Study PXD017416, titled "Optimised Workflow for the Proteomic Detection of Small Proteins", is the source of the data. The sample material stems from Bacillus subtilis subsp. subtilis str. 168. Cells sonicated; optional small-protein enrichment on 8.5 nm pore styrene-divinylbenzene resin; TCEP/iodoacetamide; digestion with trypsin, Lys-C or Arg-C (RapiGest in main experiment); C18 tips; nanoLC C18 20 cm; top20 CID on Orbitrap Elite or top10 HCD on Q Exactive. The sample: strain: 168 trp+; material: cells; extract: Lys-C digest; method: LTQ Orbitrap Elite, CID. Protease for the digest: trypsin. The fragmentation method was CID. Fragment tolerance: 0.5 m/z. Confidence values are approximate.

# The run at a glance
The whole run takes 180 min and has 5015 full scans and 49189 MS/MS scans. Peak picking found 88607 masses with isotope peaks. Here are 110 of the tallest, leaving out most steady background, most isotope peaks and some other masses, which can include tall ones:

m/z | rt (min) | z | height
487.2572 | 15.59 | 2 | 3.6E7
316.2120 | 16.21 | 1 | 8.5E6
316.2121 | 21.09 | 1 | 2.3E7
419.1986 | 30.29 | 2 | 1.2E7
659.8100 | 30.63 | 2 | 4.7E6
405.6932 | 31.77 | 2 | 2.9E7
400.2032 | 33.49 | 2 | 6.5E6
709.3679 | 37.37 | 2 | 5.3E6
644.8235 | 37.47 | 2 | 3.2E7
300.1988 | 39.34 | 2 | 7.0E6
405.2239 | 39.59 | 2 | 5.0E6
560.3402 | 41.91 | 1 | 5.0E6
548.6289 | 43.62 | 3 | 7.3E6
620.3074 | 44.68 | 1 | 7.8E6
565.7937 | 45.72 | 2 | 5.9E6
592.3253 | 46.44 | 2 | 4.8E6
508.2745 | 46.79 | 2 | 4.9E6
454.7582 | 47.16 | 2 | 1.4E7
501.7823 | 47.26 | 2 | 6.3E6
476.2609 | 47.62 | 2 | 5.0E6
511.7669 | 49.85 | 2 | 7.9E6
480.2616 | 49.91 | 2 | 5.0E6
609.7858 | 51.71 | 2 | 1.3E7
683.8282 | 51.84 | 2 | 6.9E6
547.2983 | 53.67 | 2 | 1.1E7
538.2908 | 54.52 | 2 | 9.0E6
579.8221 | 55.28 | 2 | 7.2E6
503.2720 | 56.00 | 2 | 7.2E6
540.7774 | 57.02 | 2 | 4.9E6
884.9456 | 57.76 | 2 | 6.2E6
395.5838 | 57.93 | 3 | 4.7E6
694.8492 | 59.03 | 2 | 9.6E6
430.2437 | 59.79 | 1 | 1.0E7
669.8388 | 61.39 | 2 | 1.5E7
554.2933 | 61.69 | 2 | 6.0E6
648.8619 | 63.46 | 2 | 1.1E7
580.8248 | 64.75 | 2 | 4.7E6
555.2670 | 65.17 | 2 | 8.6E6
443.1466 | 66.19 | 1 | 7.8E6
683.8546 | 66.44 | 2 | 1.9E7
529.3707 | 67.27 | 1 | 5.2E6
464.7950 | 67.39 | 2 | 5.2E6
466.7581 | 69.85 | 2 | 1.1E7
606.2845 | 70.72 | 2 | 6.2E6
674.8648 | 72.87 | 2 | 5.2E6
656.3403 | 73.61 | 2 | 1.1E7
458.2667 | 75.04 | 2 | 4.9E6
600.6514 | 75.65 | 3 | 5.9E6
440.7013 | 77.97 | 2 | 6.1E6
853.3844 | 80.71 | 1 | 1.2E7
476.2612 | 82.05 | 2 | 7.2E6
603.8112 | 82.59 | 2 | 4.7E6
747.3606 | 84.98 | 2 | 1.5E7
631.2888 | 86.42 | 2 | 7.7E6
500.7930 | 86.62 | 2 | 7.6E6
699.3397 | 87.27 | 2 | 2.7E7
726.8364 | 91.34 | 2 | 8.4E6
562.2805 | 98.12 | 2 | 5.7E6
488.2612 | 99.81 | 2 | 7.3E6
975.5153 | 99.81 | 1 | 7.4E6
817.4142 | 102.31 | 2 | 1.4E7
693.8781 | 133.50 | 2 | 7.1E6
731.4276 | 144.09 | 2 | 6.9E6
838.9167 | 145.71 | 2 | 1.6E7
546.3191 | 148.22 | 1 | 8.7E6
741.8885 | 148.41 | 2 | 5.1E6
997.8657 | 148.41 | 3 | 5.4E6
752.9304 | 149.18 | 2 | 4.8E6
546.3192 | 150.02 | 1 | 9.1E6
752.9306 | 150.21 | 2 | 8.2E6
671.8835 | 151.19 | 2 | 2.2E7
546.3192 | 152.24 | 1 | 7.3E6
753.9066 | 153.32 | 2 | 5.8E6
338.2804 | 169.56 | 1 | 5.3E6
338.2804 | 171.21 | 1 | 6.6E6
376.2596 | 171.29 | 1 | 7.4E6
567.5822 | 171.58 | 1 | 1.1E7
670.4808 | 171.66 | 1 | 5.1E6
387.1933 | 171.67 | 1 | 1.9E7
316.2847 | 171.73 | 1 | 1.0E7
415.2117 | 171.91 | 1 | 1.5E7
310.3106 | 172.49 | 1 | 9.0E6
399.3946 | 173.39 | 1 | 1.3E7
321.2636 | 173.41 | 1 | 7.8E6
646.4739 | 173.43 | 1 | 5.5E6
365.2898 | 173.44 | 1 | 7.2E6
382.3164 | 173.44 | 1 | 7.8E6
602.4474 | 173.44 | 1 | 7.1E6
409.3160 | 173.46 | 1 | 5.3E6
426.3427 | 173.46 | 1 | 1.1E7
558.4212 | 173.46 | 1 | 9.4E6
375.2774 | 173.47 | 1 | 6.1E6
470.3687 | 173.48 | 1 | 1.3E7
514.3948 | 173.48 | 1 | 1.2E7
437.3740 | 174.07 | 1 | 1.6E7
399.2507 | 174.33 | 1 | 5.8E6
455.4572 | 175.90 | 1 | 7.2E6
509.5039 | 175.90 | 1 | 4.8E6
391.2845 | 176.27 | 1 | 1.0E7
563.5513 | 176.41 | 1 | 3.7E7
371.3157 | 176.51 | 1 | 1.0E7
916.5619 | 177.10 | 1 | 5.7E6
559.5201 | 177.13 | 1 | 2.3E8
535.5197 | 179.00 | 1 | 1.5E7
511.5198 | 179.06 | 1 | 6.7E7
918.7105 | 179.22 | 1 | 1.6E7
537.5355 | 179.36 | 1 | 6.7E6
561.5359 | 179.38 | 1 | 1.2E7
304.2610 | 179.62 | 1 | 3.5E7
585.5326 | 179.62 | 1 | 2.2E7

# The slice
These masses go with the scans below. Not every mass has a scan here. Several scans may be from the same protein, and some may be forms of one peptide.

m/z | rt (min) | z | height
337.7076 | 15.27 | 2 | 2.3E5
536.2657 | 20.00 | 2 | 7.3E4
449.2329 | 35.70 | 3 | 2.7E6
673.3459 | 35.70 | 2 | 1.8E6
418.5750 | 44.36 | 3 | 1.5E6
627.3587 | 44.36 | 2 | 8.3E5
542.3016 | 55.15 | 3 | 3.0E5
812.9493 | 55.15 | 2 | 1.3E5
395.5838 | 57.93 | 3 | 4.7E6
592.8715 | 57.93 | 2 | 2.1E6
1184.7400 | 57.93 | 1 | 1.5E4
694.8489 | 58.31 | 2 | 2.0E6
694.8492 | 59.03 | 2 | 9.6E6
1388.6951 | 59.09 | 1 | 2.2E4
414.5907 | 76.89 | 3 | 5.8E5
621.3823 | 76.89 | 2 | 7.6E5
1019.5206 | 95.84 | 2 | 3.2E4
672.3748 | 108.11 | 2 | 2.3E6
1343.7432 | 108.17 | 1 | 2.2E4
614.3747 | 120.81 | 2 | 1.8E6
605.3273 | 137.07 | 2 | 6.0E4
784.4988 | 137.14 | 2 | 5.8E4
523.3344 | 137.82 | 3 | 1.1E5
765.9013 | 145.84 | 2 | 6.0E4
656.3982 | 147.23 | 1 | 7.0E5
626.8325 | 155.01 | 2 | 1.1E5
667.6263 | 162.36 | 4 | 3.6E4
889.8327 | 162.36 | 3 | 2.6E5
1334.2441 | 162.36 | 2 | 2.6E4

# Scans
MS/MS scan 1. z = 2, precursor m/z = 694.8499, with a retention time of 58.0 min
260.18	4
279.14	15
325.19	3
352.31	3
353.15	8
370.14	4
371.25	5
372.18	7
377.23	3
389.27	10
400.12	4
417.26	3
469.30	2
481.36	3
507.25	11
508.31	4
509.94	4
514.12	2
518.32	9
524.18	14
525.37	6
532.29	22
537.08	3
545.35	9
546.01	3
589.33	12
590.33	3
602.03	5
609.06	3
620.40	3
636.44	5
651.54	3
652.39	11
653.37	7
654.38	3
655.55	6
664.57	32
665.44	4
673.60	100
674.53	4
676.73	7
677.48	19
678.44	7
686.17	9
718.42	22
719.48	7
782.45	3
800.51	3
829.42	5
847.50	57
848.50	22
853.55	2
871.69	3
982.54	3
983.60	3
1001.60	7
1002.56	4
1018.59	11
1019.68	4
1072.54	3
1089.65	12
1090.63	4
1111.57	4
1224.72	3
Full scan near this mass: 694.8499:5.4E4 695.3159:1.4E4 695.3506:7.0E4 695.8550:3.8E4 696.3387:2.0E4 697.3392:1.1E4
Identified fragments:
y2 +LK: 260.18
y3 +E: 389.27
y4 +E: 518.32
y5 +A: 589.33
y6 +E: 718.42
y7 +E: 847.50
y8 +K(carb): 1018.59
y8 2+: 509.94
y9 +A: 1089.65
y9 2+: 545.35
b7: 800.51
y3-NH3: 372.18
y7-H2O: 829.42
y8-NH3: 1001.60
y9-NH3: 1072.54
b4-H2O: 353.15
b5-H2O: 524.18
b7-H2O: 782.45
b9-H2O: 982.54
b10-H2O: 1111.57
b11-H2O: 1224.72
prec-H2O 2+: 686.17
y5 iso1: 590.33
y6 iso1: 719.48
y7 iso1: 848.50
y8-NH3 iso1: 1002.56
y8 iso1: 1019.68
y9 iso1: 1090.63
Candidate: EGIAK(carb)EEAEELK
Confidence: strong
Source protein: Large ribosomal subunit protein bL12 (rplL, P02394)

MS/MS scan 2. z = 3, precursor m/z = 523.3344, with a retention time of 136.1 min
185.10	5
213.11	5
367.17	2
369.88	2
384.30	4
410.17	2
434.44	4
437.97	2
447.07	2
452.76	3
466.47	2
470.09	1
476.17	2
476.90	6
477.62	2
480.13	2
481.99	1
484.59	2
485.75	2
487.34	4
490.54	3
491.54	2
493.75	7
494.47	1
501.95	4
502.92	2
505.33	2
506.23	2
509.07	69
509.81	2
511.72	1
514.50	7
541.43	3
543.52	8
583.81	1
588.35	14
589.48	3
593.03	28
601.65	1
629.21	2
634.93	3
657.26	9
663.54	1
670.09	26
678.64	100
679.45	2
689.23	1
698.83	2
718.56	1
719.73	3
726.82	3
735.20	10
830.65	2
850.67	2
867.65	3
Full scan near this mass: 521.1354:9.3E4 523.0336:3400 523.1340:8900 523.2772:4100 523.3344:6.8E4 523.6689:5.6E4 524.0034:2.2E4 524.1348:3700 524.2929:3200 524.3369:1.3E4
Identified fragments:
y5: 487.34
y6 +T: 588.35
y8 +EI: 830.65
y9 2+ +R: 493.75
y10 2+ +V: 543.52
y11 2+ +V: 593.03
y12 2+ +K(carb): 678.64
y13 2+ +I: 735.20
b2 +VI: 213.11
b3 +K(carb): 384.30
b6 2+ +VVR: 369.88
b7 +E: 867.65
b7 2+: 434.44
b9 2+ +IT: 541.43
y12-NH3 2+: 670.09
a2: 185.10
y6 iso1: 589.48
Candidate: VIK(carb)VVREITGLGLK
Confidence: strong
Competing matches: (carb)-VIKVVREITGLGLK (very weak)
These differ only in where the modification sits.
Source protein: Large ribosomal subunit protein bL12 (rplL, P02394)

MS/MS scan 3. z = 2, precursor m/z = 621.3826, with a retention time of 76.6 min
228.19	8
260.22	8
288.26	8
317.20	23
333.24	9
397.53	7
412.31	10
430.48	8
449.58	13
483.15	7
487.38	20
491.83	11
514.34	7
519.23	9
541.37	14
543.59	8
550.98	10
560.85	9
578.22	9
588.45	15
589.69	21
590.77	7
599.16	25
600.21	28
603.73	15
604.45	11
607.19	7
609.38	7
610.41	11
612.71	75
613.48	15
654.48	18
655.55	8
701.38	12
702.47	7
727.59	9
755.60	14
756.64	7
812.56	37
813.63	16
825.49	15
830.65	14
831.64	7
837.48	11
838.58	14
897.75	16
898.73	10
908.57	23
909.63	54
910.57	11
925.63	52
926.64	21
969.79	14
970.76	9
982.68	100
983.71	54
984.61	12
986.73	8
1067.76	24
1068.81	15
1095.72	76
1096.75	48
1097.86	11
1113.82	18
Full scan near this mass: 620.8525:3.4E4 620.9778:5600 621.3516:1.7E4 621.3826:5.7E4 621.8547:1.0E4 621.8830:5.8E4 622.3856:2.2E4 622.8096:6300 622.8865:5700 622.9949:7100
Relative to scan 2, the neutral mass is about 326.23 Da lighter. Recurring here: that scan's y5, y6, y8 and y10 2+. Shifted by that mass: scan 2's b7 to 541.37 (b4 here).
Identified fragments:
y2 +LK: 260.22
y3 +G: 317.20
y4 +L: 430.48
y5 +G: 487.38
y6 +T: 588.45
y7 +I: 701.38
y8 +E: 830.65
y9 +R: 986.73
y10 2+ +V: 543.59
b3 +(cam)-VVR: 412.31
b4 +E: 541.37
b5 +I: 654.48
b6 +T: 755.60
b7 +G: 812.56
b8 +L: 925.63
b9 +G: 982.68
b10 +L: 1095.72
b8-NH3: 908.57
a2: 228.19
y10-H2O or a10: 1067.76
prec-H2O 2+: 612.71
b5 iso1: 655.55
y7 iso1: 702.47
b6 iso1: 756.64
b7 iso1: 813.63
y8 iso1: 831.64
b8 iso1: 926.64
b9 iso1: 983.71
b10 iso1: 1096.75
Candidate: (cam)-VVREITGLGLK
Confidence: strong
Source protein: Large ribosomal subunit protein bL12 (rplL, P02394)

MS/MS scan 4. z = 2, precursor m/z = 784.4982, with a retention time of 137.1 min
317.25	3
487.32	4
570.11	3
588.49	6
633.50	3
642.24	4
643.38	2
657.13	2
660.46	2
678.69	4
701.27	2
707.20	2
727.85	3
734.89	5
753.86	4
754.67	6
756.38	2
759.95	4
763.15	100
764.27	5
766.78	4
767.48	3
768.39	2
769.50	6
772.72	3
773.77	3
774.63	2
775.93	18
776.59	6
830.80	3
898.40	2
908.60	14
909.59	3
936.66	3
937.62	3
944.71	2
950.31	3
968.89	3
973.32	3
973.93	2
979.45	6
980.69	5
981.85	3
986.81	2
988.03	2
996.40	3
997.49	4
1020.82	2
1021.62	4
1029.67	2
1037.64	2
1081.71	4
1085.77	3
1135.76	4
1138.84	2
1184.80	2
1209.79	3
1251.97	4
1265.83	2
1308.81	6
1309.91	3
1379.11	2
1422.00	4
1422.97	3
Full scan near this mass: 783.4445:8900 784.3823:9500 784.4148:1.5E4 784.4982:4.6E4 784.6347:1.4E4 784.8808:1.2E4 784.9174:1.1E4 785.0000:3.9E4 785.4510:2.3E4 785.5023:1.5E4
Against scan 3, this peptide measures about 326.23 Da heavier. Recurring here: scan 3's y3, y5 and y6. Shifted by that mass: scan 3's b6 to 1081.71 (b9 here), b7 to 1138.84 (b10 here), b8 to 1251.97 (b11 here), b9 to 1308.81 (b12 here), b10 to 1422.00 (b13 here).
Identified fragments:
y3 +GLK: 317.25
y5 +GL: 487.32
y6 +T: 588.49
y10: 1085.77
b9: 1081.71
b10 +G: 1138.84
b11 +L: 1251.97
b12 +G: 1308.81
b13 +L: 1422.00
b12 iso1: 1309.91
b13 iso1: 1422.97
Candidate: VIK(carb)VVREITGLGLK
Confidence: weak
Competing matches: (carb)-VIKVVREITGLGLK (very weak)
These differ only in where the modification sits.
Source protein: Large ribosomal subunit protein bL12 (rplL, P02394), if the peptide is right

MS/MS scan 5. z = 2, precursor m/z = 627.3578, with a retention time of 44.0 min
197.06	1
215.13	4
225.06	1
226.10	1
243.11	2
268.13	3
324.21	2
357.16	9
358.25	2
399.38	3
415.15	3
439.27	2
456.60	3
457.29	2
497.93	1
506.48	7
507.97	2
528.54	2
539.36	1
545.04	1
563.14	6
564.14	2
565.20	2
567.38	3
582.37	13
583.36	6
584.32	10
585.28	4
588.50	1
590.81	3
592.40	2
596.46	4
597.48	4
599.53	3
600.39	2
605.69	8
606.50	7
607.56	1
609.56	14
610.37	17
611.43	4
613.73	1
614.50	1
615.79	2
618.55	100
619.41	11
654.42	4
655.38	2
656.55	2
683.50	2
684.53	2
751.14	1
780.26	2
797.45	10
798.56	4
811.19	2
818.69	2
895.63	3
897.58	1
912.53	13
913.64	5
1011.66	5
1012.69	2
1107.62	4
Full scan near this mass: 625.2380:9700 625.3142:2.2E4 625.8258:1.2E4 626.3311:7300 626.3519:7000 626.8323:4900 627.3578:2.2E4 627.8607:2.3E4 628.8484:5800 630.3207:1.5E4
Identified fragments:
y3 +PLK: 357.16
y5 +PK: 582.37
y6 +T: 683.50
y7 +N: 797.45
y7 2+: 399.38
y8 +D: 912.53
y9 +V: 1011.66
y9 2+: 506.48
b2 +EL: 243.11
b4 +VD: 457.29
b6-H2O: 654.42
a2: 215.13
prec-H2O 2+: 618.55
y3 iso1: 358.25
y5 iso1: 583.36
y7 iso1: 798.56
y8 iso1: 913.64
y9 iso1: 1012.69
Candidate: ELVDNTPKPLK
Confidence: very strong
Source protein: Large ribosomal subunit protein bL12 (rplL, P02394)

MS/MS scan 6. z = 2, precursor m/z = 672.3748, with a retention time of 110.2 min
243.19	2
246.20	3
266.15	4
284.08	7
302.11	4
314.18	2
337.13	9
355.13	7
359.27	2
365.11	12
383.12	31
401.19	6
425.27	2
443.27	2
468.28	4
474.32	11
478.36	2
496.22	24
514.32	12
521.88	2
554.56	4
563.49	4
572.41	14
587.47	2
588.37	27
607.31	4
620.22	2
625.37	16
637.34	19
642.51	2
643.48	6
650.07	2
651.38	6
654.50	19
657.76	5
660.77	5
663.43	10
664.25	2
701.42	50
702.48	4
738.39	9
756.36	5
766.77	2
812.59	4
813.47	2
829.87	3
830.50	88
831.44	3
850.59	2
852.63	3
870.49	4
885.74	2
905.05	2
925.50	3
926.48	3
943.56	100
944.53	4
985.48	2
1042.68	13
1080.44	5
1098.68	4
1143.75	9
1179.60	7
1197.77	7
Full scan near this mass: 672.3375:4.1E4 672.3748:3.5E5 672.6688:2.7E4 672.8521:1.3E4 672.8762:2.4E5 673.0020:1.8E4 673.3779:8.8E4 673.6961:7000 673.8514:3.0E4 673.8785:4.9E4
Identified fragments:
y2 +VK: 246.20
y3 +L: 359.27
y4 +D: 474.32
y5 +N: 588.37
y6 +L: 701.42
y7 +E: 830.50
y8 +L: 943.56
y9 +V: 1042.68
y10 +T: 1143.75
y10 2+: 572.41
b3 +EAT: 302.11
b4 +V: 401.19
b5 +L: 514.32
b6 +E: 643.48
b7 +L: 756.36
b8 +N: 870.49
b9 +D: 985.48
b10 +L: 1098.68
y7-H2O: 812.59
y8-H2O: 925.50
b3-H2O: 284.08
b4-H2O: 383.12
b5-H2O: 496.22
b6-H2O: 625.37
b7-H2O: 738.39
b8-H2O: 852.63
b11-H2O: 1179.60
prec-H2O 2+: 663.43
y6 iso1: 702.48
y7 iso1: 831.44
y8 iso1: 944.53
Candidate: EATVLELNDLVK
Confidence: very strong
Source protein: Large ribosomal subunit protein bL12 (rplL, P02394)

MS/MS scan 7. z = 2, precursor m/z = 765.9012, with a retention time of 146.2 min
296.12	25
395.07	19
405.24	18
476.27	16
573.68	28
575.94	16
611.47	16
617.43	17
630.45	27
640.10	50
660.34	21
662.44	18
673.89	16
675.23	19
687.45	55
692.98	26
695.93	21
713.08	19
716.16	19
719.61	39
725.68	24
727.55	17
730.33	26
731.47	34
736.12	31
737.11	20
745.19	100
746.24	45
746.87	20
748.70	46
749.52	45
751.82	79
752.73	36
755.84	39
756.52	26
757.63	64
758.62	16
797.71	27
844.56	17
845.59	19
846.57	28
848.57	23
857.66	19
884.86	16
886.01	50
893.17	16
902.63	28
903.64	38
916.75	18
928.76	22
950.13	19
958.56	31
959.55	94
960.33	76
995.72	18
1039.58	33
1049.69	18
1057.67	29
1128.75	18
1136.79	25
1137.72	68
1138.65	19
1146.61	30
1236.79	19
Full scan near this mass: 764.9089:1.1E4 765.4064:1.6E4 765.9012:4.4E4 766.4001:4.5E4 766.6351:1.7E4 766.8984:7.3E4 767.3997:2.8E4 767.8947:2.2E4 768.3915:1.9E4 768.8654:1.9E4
Identified fragments:
y5: 617.43
y6 +L: 730.33
y7 +D: 845.59
y8 +G: 902.63
y9 +F: 1049.69
y10 +S: 1136.79
b2 +(carb)-DH: 296.12
b3 +V: 395.07
Candidate: (carb)-DHVSFGDLPLFLK
Confidence: very weak
Source protein: Uncharacterized acetyltransferase YvcN (yvcN, O06977), if the peptide is right

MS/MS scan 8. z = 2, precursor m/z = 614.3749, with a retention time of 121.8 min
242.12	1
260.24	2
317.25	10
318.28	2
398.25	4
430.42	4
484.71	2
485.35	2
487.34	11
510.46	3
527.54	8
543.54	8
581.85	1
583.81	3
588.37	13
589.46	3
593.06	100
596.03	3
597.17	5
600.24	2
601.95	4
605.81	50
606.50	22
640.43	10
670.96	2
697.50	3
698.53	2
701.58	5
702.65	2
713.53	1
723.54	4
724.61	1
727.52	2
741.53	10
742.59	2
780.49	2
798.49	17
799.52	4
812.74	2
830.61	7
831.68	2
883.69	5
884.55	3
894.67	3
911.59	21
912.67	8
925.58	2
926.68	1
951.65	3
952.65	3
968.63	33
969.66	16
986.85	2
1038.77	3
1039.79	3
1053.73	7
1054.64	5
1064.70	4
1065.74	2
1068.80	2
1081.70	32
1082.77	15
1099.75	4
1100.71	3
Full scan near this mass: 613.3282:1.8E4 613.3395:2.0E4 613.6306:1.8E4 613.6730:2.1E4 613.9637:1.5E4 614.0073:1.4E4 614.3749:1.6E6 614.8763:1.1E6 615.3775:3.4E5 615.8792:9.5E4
Compared with scan 3, the neutral mass is about 14.02 Da lighter. Shared peaks include that scan's y2, y3, y4, y5, y6, y7, y8 and y10 2+. Shifted by that mass: that scan's b3 to 398.25, b5 to 640.43, b6 to 741.53, b7 to 798.49, b8 to 911.59.
Identified fragments:
y2 +LK: 260.24
y3 +G: 317.25
y4 +L: 430.42
y5 +G: 487.34
y6 +T: 588.37
y7 +I: 701.58
y8 +E: 830.61
y10 2+ +VR: 543.54
b3 +(carb)-VVR: 398.25
b5 +EI: 640.43
b6 +T: 741.53
b7 +G: 798.49
b8 +L: 911.59
b9 +G: 968.63
b10 +L: 1081.70
y10-NH3: 1068.80
b4-NH3: 510.46
b6-H2O: 723.54
b7-H2O: 780.49
b9-NH3: 951.65
b10-NH3: 1064.70
a10: 1053.73
prec-H2O 2+: 605.81
y6 iso1: 589.46
y7 iso1: 702.65
b6 iso1: 742.59
b7 iso1: 799.52
y8 iso1: 831.68
b8 iso1: 912.67
b10-NH3 iso1: 1065.74
b10 iso1: 1082.77
Candidate: (carb)-VVREITGLGLK
Confidence: strong
Source protein: Large ribosomal subunit protein bL12 (rplL, P02394)

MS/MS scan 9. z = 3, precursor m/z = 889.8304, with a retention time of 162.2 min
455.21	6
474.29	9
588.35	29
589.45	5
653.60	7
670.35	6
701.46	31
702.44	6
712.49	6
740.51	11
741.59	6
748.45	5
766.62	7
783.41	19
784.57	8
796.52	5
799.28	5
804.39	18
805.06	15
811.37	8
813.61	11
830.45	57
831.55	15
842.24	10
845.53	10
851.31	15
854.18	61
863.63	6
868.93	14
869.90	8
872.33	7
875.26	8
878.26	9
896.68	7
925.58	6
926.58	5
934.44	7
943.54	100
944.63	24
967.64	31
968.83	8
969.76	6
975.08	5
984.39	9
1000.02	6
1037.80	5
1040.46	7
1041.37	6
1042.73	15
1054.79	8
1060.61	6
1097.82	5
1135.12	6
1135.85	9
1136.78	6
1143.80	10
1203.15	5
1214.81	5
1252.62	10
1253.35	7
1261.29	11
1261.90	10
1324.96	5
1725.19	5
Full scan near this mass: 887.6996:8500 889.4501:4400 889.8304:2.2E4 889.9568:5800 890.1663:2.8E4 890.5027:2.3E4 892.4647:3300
Relative to scan 6, the neutral mass is about 1323.73 Da heavier. Recurring here: scan 6's y4, y5, y6, y7, y8, y9 and y10.
Identified fragments:
y4: 474.29
y5 +N: 588.35
y6 +L: 701.46
y7 +E: 830.45
y8 +L: 943.54
y9 +V: 1042.73
y10 +T: 1143.80
y11 +A: 1214.81
y15 2+: 851.31
b6: 670.35
b7 +I: 783.41
b9 +IA: 967.64
b15 2+: 813.61
b18 2+ +VLE: 984.39
b20 2+ +LN: 1097.82
b23 2+ +DLV: 1261.29
y8-H2O: 925.58
b15-H2O 2+: 804.39
b16-H2O 2+: 854.18
b18-H2O 2+: 975.08
b23-H2O 2+ or b23-NH3 2+: 1252.62
y5 iso1: 589.45
y6 iso1: 702.44
b7 iso1: 784.57
y7 iso1: 831.55
y8 iso1: 944.63
b9 iso1: 968.83
Candidate: ALNIEEIIASVK(carb)EATVLELNDLVK
Confidence: strong
Source protein: Large ribosomal subunit protein bL12 (rplL, P02394)

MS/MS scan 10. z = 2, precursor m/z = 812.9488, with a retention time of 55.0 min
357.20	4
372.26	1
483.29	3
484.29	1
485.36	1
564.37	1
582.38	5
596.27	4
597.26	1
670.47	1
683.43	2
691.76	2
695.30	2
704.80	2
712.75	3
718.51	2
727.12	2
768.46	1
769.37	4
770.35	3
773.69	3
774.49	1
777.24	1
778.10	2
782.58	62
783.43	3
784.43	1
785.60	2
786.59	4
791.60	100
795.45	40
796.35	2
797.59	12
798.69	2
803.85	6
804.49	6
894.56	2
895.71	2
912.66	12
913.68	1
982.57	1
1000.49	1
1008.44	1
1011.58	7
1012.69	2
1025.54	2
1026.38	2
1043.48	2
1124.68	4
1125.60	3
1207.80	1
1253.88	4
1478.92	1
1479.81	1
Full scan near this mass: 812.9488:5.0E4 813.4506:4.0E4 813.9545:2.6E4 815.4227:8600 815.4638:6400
Against scan 5, this peptide measures about 371.18 Da heavier. Shared peaks include that scan's y3, y5, y6, y7, y8 and y9.
Identified fragments:
y3 +PLK: 357.20
y5 +PK: 582.38
y6 +T: 683.43
y7 +N: 797.59
y8 +D: 912.66
y9 +V: 1011.58
y10 +L: 1124.68
b9: 1043.48
b4-H2O: 483.29
b5-H2O: 596.27
b6-H2O: 695.30
prec-H2O 2+: 803.85
y7 iso1: 798.69
y8 iso1: 913.68
y9 iso1: 1012.69
y10 iso1: 1125.60
Candidate: (carb)-EAKELVDNTPKPLK
Confidence: moderate
Competing matches: EAK(carb)ELVDNTPKPLK (very weak)
These differ only in where the modification sits.
Source protein: Large ribosomal subunit protein bL12 (rplL, P02394)

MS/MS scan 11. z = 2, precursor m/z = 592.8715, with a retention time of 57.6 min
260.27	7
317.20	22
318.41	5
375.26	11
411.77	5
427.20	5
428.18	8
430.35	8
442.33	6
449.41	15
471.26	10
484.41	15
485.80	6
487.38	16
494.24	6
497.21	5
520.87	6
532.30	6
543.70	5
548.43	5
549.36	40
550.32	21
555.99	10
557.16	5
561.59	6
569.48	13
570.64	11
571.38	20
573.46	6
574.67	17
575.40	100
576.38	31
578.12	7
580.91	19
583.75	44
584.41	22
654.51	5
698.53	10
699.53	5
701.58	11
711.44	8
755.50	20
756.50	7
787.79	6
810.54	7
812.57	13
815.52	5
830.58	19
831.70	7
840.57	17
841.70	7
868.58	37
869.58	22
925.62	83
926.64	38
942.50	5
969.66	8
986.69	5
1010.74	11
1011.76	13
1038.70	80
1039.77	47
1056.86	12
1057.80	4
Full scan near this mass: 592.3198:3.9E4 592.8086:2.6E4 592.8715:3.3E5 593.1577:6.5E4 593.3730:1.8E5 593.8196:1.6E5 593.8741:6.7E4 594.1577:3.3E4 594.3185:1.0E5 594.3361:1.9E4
Compared with scan 3, the neutral mass is about 57.02 Da lighter. Shared peaks include that scan's y2, y3, y4, y5, y7, y8 and y9. Shifted by that mass: that scan's b4 to 484.41, b6 to 698.53, b7 to 755.50, b8 to 868.58, b9 to 925.62.
Identified fragments:
y2 +LK: 260.27
y3 +G: 317.20
y4 +L: 430.35
y5 +G: 487.38
y7 +IT: 701.58
y8 +E: 830.58
y9 +R: 986.69
b4: 484.41
b6 +IT: 698.53
b7 +G: 755.50
b8 +L: 868.58
b9 +G: 925.62
b10 +L: 1038.70
y6-NH3: 571.38
y8-H2O: 812.57
y9-NH3: 969.66
a5: 569.48
a8: 840.57
a10: 1010.74
prec-H2O 2+: 583.75
b6 iso1: 699.53
b7 iso1: 756.50
y8 iso1: 831.70
b8 iso1: 869.58
b9 iso1: 926.64
b10 iso1: 1039.77
Candidate: VVREITGLGLK
Confidence: very strong
Source protein: Large ribosomal subunit protein bL12 (rplL, P02394)

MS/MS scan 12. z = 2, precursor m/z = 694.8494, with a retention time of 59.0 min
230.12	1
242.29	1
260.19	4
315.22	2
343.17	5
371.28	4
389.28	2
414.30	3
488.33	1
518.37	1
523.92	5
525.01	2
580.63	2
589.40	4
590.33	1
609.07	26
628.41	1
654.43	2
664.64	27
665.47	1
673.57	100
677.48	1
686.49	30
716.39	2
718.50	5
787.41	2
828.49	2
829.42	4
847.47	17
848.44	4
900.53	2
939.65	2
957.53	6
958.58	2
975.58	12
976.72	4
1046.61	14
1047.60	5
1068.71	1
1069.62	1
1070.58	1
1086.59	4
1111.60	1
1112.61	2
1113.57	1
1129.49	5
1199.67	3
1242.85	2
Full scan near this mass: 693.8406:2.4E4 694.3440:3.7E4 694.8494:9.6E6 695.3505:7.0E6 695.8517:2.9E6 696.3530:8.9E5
The same precursor as scan 1. A modification may sit on another residue here, which would move the fragments between the two sites. Shared peaks include that scan's y2, y3, y4, y5, y6 and y7.
Identified fragments:
y2 +LK: 260.19
y3 +E: 389.28
y4 +E: 518.37
y5 +A: 589.40
y6 +E: 718.50
y7 +E: 847.47
y8 +K: 975.58
y9 +A: 1046.61
y9 2+: 523.92
y10 2+ +I: 580.63
y11 2+ +G: 609.07
b3 +(carb)-EGI: 343.17
b4 +A: 414.30
b10: 1129.49
y3-H2O: 371.28
y7-H2O: 829.42
y8-H2O: 957.53
y11-NH3: 1199.67
b10-H2O: 1111.60
b10-NH3: 1112.61
y5 iso1: 590.33
y7 iso1: 848.44
y8 iso1: 976.72
y9 iso1: 1047.60
b10-NH3 iso1: 1113.57
Candidate: (carb)-EGIAKEEAEELK
Confidence: strong
Source protein: Large ribosomal subunit protein bL12 (rplL, P02394)

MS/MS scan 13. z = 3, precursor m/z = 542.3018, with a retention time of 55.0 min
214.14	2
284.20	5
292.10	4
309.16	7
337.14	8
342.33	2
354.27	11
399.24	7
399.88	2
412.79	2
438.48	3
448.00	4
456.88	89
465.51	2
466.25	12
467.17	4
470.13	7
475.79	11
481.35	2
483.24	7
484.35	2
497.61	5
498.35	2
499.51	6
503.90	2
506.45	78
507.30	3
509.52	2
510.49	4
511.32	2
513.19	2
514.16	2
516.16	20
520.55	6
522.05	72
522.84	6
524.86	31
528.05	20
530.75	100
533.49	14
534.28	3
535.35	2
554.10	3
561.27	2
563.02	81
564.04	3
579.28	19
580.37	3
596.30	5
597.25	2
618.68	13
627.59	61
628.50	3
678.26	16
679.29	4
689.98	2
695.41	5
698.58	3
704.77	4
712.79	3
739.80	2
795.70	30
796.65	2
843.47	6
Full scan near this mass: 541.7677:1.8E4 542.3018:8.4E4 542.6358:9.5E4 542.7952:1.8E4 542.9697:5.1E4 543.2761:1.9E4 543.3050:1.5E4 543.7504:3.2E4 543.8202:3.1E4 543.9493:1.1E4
Identified fragments:
y7 2+: 399.24
y8 2+ +D: 456.88
y9 2+ +V: 506.45
y10 2+ +L: 563.02
y11 2+ +E: 627.59
y12 3+ +K(carb): 475.79
b9 2+: 522.05
b3-H2O: 354.27
b4-H2O: 483.24
b5-H2O: 596.30
b6-H2O: 695.41
y11-H2O 2+ or y11-NH3 2+: 618.68
b4-H2O iso1: 484.35
Candidate: EAK(carb)ELVDNTPKPLK
Confidence: moderate
Competing matches: (carb)-EAKELVDNTPKPLK (very weak)
These differ only in where the modification sits.
Source protein: Large ribosomal subunit protein bL12 (rplL, P02394)

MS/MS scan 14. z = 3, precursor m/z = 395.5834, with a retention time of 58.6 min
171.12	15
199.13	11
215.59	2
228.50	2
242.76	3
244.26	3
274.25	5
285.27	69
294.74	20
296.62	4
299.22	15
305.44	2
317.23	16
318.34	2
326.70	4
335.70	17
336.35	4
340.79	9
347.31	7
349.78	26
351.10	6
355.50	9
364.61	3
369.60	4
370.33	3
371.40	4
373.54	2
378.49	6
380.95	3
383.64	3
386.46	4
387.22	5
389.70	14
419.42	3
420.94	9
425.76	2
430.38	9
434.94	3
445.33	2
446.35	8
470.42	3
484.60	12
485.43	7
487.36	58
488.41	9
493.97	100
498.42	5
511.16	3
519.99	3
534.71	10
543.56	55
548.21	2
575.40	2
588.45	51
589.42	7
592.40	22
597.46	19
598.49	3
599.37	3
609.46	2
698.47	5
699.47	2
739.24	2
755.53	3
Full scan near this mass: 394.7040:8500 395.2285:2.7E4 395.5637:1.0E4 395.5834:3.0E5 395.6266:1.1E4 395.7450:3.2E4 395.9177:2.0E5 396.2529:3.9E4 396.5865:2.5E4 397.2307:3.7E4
Same neutral mass as scan 11, in a different charge state. The peaks in common include scan 11's b6, b7, y3, y4 and y5.
Identified fragments:
y3 +GLK: 317.23
y4 +L: 430.38
y5 +G: 487.36
y5 2+: 244.26
y6 +T: 588.45
y6 2+: 294.74
y9 2+ +REI: 493.97
y10 2+ +V: 543.56
b2 +VV: 199.13
b5 +REI: 597.46
b6 +T: 698.47
b6 2+: 349.78
b7 +G: 755.53
b6-H2O 2+: 340.79
b5 2+ or y3-H2O: 299.22
prec-H2O 3+: 389.70
y5 iso1: 488.41
y6 iso1: 589.42
b5 iso1: 598.49
b6 iso1: 699.47
Candidate: VVREITGLGLK
Confidence: very strong
Source protein: Large ribosomal subunit protein bL12 (rplL, P02394)

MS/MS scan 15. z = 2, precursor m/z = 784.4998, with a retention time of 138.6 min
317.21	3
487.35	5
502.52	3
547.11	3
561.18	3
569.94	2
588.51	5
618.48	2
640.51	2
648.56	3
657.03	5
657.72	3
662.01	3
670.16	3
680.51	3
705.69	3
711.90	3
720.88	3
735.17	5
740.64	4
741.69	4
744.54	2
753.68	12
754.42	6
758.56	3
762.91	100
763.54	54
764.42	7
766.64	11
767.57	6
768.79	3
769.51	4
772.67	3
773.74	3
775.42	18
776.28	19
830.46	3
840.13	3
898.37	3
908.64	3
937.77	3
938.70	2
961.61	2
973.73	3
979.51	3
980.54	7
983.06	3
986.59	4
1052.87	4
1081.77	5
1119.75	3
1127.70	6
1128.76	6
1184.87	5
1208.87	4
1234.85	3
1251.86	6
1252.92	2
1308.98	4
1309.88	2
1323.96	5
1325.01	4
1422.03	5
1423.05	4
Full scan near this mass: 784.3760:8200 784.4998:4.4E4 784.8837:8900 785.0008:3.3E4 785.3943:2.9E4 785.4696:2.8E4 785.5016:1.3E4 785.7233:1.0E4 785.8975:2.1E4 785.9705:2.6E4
Compared with scan 8, this peptide measures about 340.25 Da heavier. Shared peaks include that scan's y3, y5 and y6. Moved by the same mass: scan 8's b6 to 1081.77 (b9 here), b8 to 1251.86 (b11 here), b9 to 1308.98 (b12 here), b10 to 1422.03 (b13 here).
Identified fragments:
y3 +GLK: 317.21
y5 +GL: 487.35
y6 +T: 588.51
y11: 1184.87
y12 2+ +K: 657.03
b9: 1081.77
b11 +GL: 1251.86
b12 +G: 1308.98
b13 +L: 1422.03
b11-NH3: 1234.85
prec-H2O 2+: 775.42
b11 iso1: 1252.92
b12 iso1: 1309.88
b13 iso1: 1423.05
Candidate: (carb)-VIKVVREITGLGLK
Confidence: moderate
Source protein: Large ribosomal subunit protein bL12 (rplL, P02394), if the peptide is right

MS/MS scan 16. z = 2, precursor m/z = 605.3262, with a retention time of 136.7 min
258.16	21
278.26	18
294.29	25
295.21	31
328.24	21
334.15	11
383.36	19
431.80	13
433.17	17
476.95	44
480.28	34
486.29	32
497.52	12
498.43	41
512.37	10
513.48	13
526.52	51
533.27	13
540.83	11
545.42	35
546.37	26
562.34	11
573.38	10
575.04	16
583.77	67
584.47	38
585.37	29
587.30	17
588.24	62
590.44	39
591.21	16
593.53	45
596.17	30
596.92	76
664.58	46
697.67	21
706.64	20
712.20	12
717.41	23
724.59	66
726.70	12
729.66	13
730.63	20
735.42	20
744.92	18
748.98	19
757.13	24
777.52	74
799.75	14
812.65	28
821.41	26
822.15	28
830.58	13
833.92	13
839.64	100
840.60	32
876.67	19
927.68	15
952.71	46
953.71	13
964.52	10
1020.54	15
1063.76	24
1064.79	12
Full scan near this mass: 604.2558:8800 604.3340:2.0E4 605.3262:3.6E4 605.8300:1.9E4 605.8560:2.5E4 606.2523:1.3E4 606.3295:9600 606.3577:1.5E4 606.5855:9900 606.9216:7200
Identified fragments:
y4: 480.28
y5 +L: 593.53
y6 +A: 664.58
y7 +I: 777.52
y8 +V: 876.67
y9 2+ +F: 512.37
b3 +ADF: 334.15
b4 +V: 433.17
b10: 1063.76
b10 iso1: 1064.79
Candidate: ADFVIALFGEK
Confidence: strong
Source protein: Uncharacterized protein YtoQ (ytoQ, O34305)

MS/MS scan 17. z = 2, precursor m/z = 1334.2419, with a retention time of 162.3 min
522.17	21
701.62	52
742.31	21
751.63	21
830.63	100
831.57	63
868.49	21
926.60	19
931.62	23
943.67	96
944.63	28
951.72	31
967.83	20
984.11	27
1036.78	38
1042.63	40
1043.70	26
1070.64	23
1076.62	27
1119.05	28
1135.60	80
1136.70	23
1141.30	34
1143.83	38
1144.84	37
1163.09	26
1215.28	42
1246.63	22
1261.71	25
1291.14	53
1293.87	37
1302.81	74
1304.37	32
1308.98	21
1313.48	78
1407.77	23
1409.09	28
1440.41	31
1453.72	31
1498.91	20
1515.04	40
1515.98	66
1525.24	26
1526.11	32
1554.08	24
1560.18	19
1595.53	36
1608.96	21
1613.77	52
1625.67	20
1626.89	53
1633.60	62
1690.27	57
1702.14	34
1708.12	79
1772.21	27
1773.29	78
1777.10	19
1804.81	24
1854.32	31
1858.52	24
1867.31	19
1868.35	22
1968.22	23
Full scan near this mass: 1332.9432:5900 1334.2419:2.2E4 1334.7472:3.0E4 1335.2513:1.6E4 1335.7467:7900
Identified fragments:
y6: 701.62
y7 +E: 830.63
y8 +L: 943.67
y9 +V: 1042.63
y10 +T: 1143.83
y13 +K(carb)EA: 1515.04
y14 +V: 1613.77
y16 +AS: 1772.21
b9: 967.83
b13: 1453.72
b18 2+: 984.11
y8-NH3: 926.60
y17-H2O: 1867.31
b10-H2O: 1036.78
b15-NH3: 1608.96
a8: 868.49
y7 iso1: 831.57
y8 iso1: 944.63
y9 iso1: 1043.70
y17-H2O iso1: 1868.35
Candidate: ALNIEEIIASVK(carb)EATVLELNDLVK
Confidence: weak
Source protein: Large ribosomal subunit protein bL12 (rplL, P02394), if the peptide is right

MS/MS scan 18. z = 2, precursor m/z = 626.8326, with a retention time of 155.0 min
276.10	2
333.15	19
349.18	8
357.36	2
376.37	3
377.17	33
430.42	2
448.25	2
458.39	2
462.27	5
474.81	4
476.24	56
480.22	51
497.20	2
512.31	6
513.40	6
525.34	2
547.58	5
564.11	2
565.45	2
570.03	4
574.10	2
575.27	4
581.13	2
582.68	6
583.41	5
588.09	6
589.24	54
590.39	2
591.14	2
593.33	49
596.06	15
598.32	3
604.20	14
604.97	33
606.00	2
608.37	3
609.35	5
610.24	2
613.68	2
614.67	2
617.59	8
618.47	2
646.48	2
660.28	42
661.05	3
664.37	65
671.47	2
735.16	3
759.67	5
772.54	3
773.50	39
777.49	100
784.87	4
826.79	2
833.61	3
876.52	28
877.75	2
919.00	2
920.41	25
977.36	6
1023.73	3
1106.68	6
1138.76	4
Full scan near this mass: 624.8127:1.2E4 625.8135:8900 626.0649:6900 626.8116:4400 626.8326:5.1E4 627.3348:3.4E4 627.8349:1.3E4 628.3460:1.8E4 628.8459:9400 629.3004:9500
Against scan 16, the neutral mass is about 43.01 Da heavier. Recurring here: scan 16's y4, y5, y6, y7, y8 and y9 2+. Moved by the same mass: scan 16's b3 to 377.17, b4 to 476.24, b10 to 1106.68.
Identified fragments:
y3 +GEK: 333.15
y4 +F: 480.22
y5 +L: 593.33
y6 +A: 664.37
y7 +I: 777.49
y8 +V: 876.52
y9 +F: 1023.73
y9 2+: 512.31
b3 +(carb)-ADF: 377.17
b4 +V: 476.24
b5 +I: 589.24
b6 +A: 660.28
b7 +L: 773.50
b8 +F: 920.41
b9 +G: 977.36
b10 +E: 1106.68
y4-H2O: 462.27
y5-H2O: 575.27
a3: 349.18
a4: 448.25
b5 iso1: 590.39
Candidate: (carb)-ADFVIALFGEK
Confidence: strong
Source protein: Uncharacterized protein YtoQ (ytoQ, O34305)

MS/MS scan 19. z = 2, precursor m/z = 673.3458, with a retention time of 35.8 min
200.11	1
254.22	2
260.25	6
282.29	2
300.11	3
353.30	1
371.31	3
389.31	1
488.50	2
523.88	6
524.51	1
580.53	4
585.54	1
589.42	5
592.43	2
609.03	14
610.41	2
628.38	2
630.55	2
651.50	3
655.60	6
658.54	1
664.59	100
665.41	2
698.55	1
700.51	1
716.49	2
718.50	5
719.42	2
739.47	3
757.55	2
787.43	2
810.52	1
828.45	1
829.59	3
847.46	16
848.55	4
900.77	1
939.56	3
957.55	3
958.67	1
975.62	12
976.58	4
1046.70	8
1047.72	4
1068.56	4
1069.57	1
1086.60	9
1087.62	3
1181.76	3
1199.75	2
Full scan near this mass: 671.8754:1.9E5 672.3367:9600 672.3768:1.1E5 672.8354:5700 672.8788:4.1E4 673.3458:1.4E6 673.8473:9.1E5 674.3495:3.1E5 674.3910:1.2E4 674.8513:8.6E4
Against scan 12, the neutral mass is about 43.01 Da lighter. Recurring here: scan 12's y5, y6, y7, y8, y9, y9 2+, y10 2+ and y11 2+. Moved by the same mass: that scan's b3 to 300.11, b10 to 1086.60.
Identified fragments:
y2 +LK: 260.25
y3 +E: 389.31
y5 +AE: 589.42
y6 +E: 718.50
y7 +E: 847.46
y8 +K: 975.62
y8 2+: 488.50
y9 +A: 1046.70
y9 2+: 523.88
y10 2+ +I: 580.53
y11 2+ +G: 609.03
b3 +EGI: 300.11
b6 +AKE: 628.38
b7 +E: 757.55
b10 +AEE: 1086.60
y7-H2O: 829.59
b3-H2O: 282.29
b4-H2O: 353.30
b6-H2O: 610.41
b7-H2O: 739.47
b8-H2O: 810.52
b9-H2O: 939.56
b10-H2O: 1068.56
b11-H2O: 1181.76
prec-H2O 2+: 664.59
y6 iso1: 719.42
y7 iso1: 848.55
y8 iso1: 976.58
y9 iso1: 1047.72
b10 iso1: 1087.62
Candidate: EGIAKEEAEELK
Confidence: very strong
Source protein: Large ribosomal subunit protein bL12 (rplL, P02394)

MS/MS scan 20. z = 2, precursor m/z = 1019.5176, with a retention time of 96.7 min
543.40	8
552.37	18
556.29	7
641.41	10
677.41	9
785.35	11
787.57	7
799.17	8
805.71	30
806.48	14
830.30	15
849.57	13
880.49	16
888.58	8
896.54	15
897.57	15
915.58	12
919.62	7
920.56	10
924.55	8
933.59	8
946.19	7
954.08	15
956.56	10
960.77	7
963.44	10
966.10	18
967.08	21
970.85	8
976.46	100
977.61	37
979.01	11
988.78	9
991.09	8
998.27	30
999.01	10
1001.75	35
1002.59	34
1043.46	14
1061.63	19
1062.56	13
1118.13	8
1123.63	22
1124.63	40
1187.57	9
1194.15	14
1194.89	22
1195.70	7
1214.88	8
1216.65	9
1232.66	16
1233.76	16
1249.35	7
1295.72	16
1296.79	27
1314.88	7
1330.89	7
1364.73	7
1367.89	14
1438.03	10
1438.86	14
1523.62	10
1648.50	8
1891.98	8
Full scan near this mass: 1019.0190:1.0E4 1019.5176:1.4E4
Identified fragments: none made
Candidate: unknown

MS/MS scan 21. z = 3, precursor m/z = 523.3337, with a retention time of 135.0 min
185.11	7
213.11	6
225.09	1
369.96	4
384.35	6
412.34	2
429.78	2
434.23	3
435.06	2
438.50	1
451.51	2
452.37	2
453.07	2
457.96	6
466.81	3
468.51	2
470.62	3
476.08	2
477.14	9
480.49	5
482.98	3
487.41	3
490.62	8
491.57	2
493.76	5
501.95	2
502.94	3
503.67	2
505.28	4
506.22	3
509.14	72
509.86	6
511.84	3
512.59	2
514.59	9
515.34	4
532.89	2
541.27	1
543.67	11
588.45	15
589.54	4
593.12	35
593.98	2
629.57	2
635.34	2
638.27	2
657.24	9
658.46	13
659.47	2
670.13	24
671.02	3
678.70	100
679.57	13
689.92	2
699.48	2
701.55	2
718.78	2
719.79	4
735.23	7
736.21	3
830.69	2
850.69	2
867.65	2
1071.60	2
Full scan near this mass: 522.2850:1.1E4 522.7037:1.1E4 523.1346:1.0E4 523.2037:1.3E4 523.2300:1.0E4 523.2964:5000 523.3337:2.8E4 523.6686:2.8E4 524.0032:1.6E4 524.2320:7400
The same precursor as scan 2. Recurring here: scan 2's y5, y6, y8, y9 2+, y10 2+, y11 2+, y12 2+ and y13 2+.
Identified fragments:
y5: 487.41
y6 +T: 588.45
y8 +EI: 830.69
y9 2+ +R: 493.76
y10 2+ +V: 543.67
y11 2+ +V: 593.12
y12 2+ +K(carb): 678.70
y13 2+ +I: 735.23
b2 +VI: 213.11
b3 +K(carb): 384.35
b6 2+ +VVR: 369.96
b7 +E: 867.65
b7 2+: 434.23
a2: 185.11
y6 iso1: 589.54
Candidate: VIK(carb)VVREITGLGLK
Confidence: strong
Source protein: Large ribosomal subunit protein bL12 (rplL, P02394)

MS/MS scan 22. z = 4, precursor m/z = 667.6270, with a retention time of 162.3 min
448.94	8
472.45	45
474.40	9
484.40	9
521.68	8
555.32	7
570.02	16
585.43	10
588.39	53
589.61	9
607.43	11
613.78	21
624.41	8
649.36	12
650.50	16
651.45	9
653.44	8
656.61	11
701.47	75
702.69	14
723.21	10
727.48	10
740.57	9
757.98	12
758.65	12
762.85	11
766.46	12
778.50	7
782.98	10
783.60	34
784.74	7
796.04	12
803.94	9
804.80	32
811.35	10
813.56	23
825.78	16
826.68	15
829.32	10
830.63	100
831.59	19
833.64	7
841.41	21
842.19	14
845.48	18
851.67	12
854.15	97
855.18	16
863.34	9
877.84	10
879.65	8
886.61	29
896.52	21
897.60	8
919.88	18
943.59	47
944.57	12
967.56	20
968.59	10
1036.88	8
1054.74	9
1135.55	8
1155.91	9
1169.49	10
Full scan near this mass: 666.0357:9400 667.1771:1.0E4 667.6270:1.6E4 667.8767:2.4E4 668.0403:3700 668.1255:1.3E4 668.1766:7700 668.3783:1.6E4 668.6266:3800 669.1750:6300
The same neutral mass as scan 9, in a different charge state and at about the same time. Shared peaks include that scan's b7, b9, y4, y5, y6, y7 and y8.
Identified fragments:
y4: 474.40
y5 +N: 588.39
y6 +L: 701.47
y7 +E: 830.63
y8 +L: 943.59
y8 2+: 472.45
y13 2+: 757.98
y16 2+ +ASV: 886.61
b7: 783.60
b8 +I: 896.52
b9 +A: 967.56
b13 2+: 727.48
b6-NH3: 653.44
b7-NH3: 766.46
b11-H2O: 1135.55
b16-H2O 2+: 854.15
b15 2+ or y7-NH3: 813.56
b7 iso1: 784.74
y7 iso1: 831.59
b8 iso1: 897.60
y8 iso1: 944.57
b9 iso1: 968.59
Candidate: ALNIEEIIASVK(carb)EATVLELNDLVK
Confidence: strong
Source protein: Large ribosomal subunit protein bL12 (rplL, P02394)

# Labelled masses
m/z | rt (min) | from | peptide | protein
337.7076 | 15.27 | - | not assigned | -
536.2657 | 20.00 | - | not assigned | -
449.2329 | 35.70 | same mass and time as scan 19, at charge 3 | EGIAKEEAEELK | rplL
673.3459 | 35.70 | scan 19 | EGIAKEEAEELK | rplL
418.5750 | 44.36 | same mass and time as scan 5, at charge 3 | ELVDNTPKPLK | rplL
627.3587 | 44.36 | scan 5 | ELVDNTPKPLK | rplL
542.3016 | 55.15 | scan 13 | EAK(carb)ELVDNTPKPLK (site uncertain) | rplL
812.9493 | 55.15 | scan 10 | (carb)-EAKELVDNTPKPLK (site uncertain) | rplL
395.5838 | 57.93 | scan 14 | VVREITGLGLK | rplL
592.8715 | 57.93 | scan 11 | VVREITGLGLK | rplL
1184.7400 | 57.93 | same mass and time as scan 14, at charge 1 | VVREITGLGLK | rplL
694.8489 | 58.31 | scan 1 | EGIAK(carb)EEAEELK | rplL
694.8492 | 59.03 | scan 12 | (carb)-EGIAKEEAEELK | rplL
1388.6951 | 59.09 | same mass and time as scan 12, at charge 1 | (carb)-EGIAKEEAEELK | rplL
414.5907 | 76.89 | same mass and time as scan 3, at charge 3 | (cam)-VVREITGLGLK | rplL
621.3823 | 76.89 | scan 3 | (cam)-VVREITGLGLK | rplL
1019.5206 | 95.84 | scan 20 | not assigned | -
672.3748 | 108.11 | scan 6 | EATVLELNDLVK | rplL
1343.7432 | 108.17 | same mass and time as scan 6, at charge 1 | EATVLELNDLVK | rplL
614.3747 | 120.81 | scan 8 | (carb)-VVREITGLGLK | rplL
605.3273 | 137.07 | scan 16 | ADFVIALFGEK | ytoQ
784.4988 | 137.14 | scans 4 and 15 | (carb)-VIKVVREITGLGLK (uncertain) | rplL, if the peptide is right
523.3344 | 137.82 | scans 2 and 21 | VIK(carb)VVREITGLGLK | rplL
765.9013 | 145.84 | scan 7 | (carb)-DHVSFGDLPLFLK (only a guess) | yvcN, if the peptide is right
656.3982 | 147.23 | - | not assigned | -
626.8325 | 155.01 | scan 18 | (carb)-ADFVIALFGEK | ytoQ
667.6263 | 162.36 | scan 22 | ALNIEEIIASVK(carb)EATVLELNDLVK | rplL
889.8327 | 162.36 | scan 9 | ALNIEEIIASVK(carb)EATVLELNDLVK | rplL
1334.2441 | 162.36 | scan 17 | ALNIEEIIASVK(carb)EATVLELNDLVK (only a guess) | rplL, if the peptide is right

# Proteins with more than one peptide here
- Scans 1, 2, 3, 5, 6, 8, 9, 10, 11, 12, 13, 14, 19, 21 and 22: 7 peptides of Large ribosomal subunit protein bL12 (rplL, P02394). These scans cover residues 2-25 and 71-110 of its 123 residues. Scans 4, 15 and 17 may belong here too.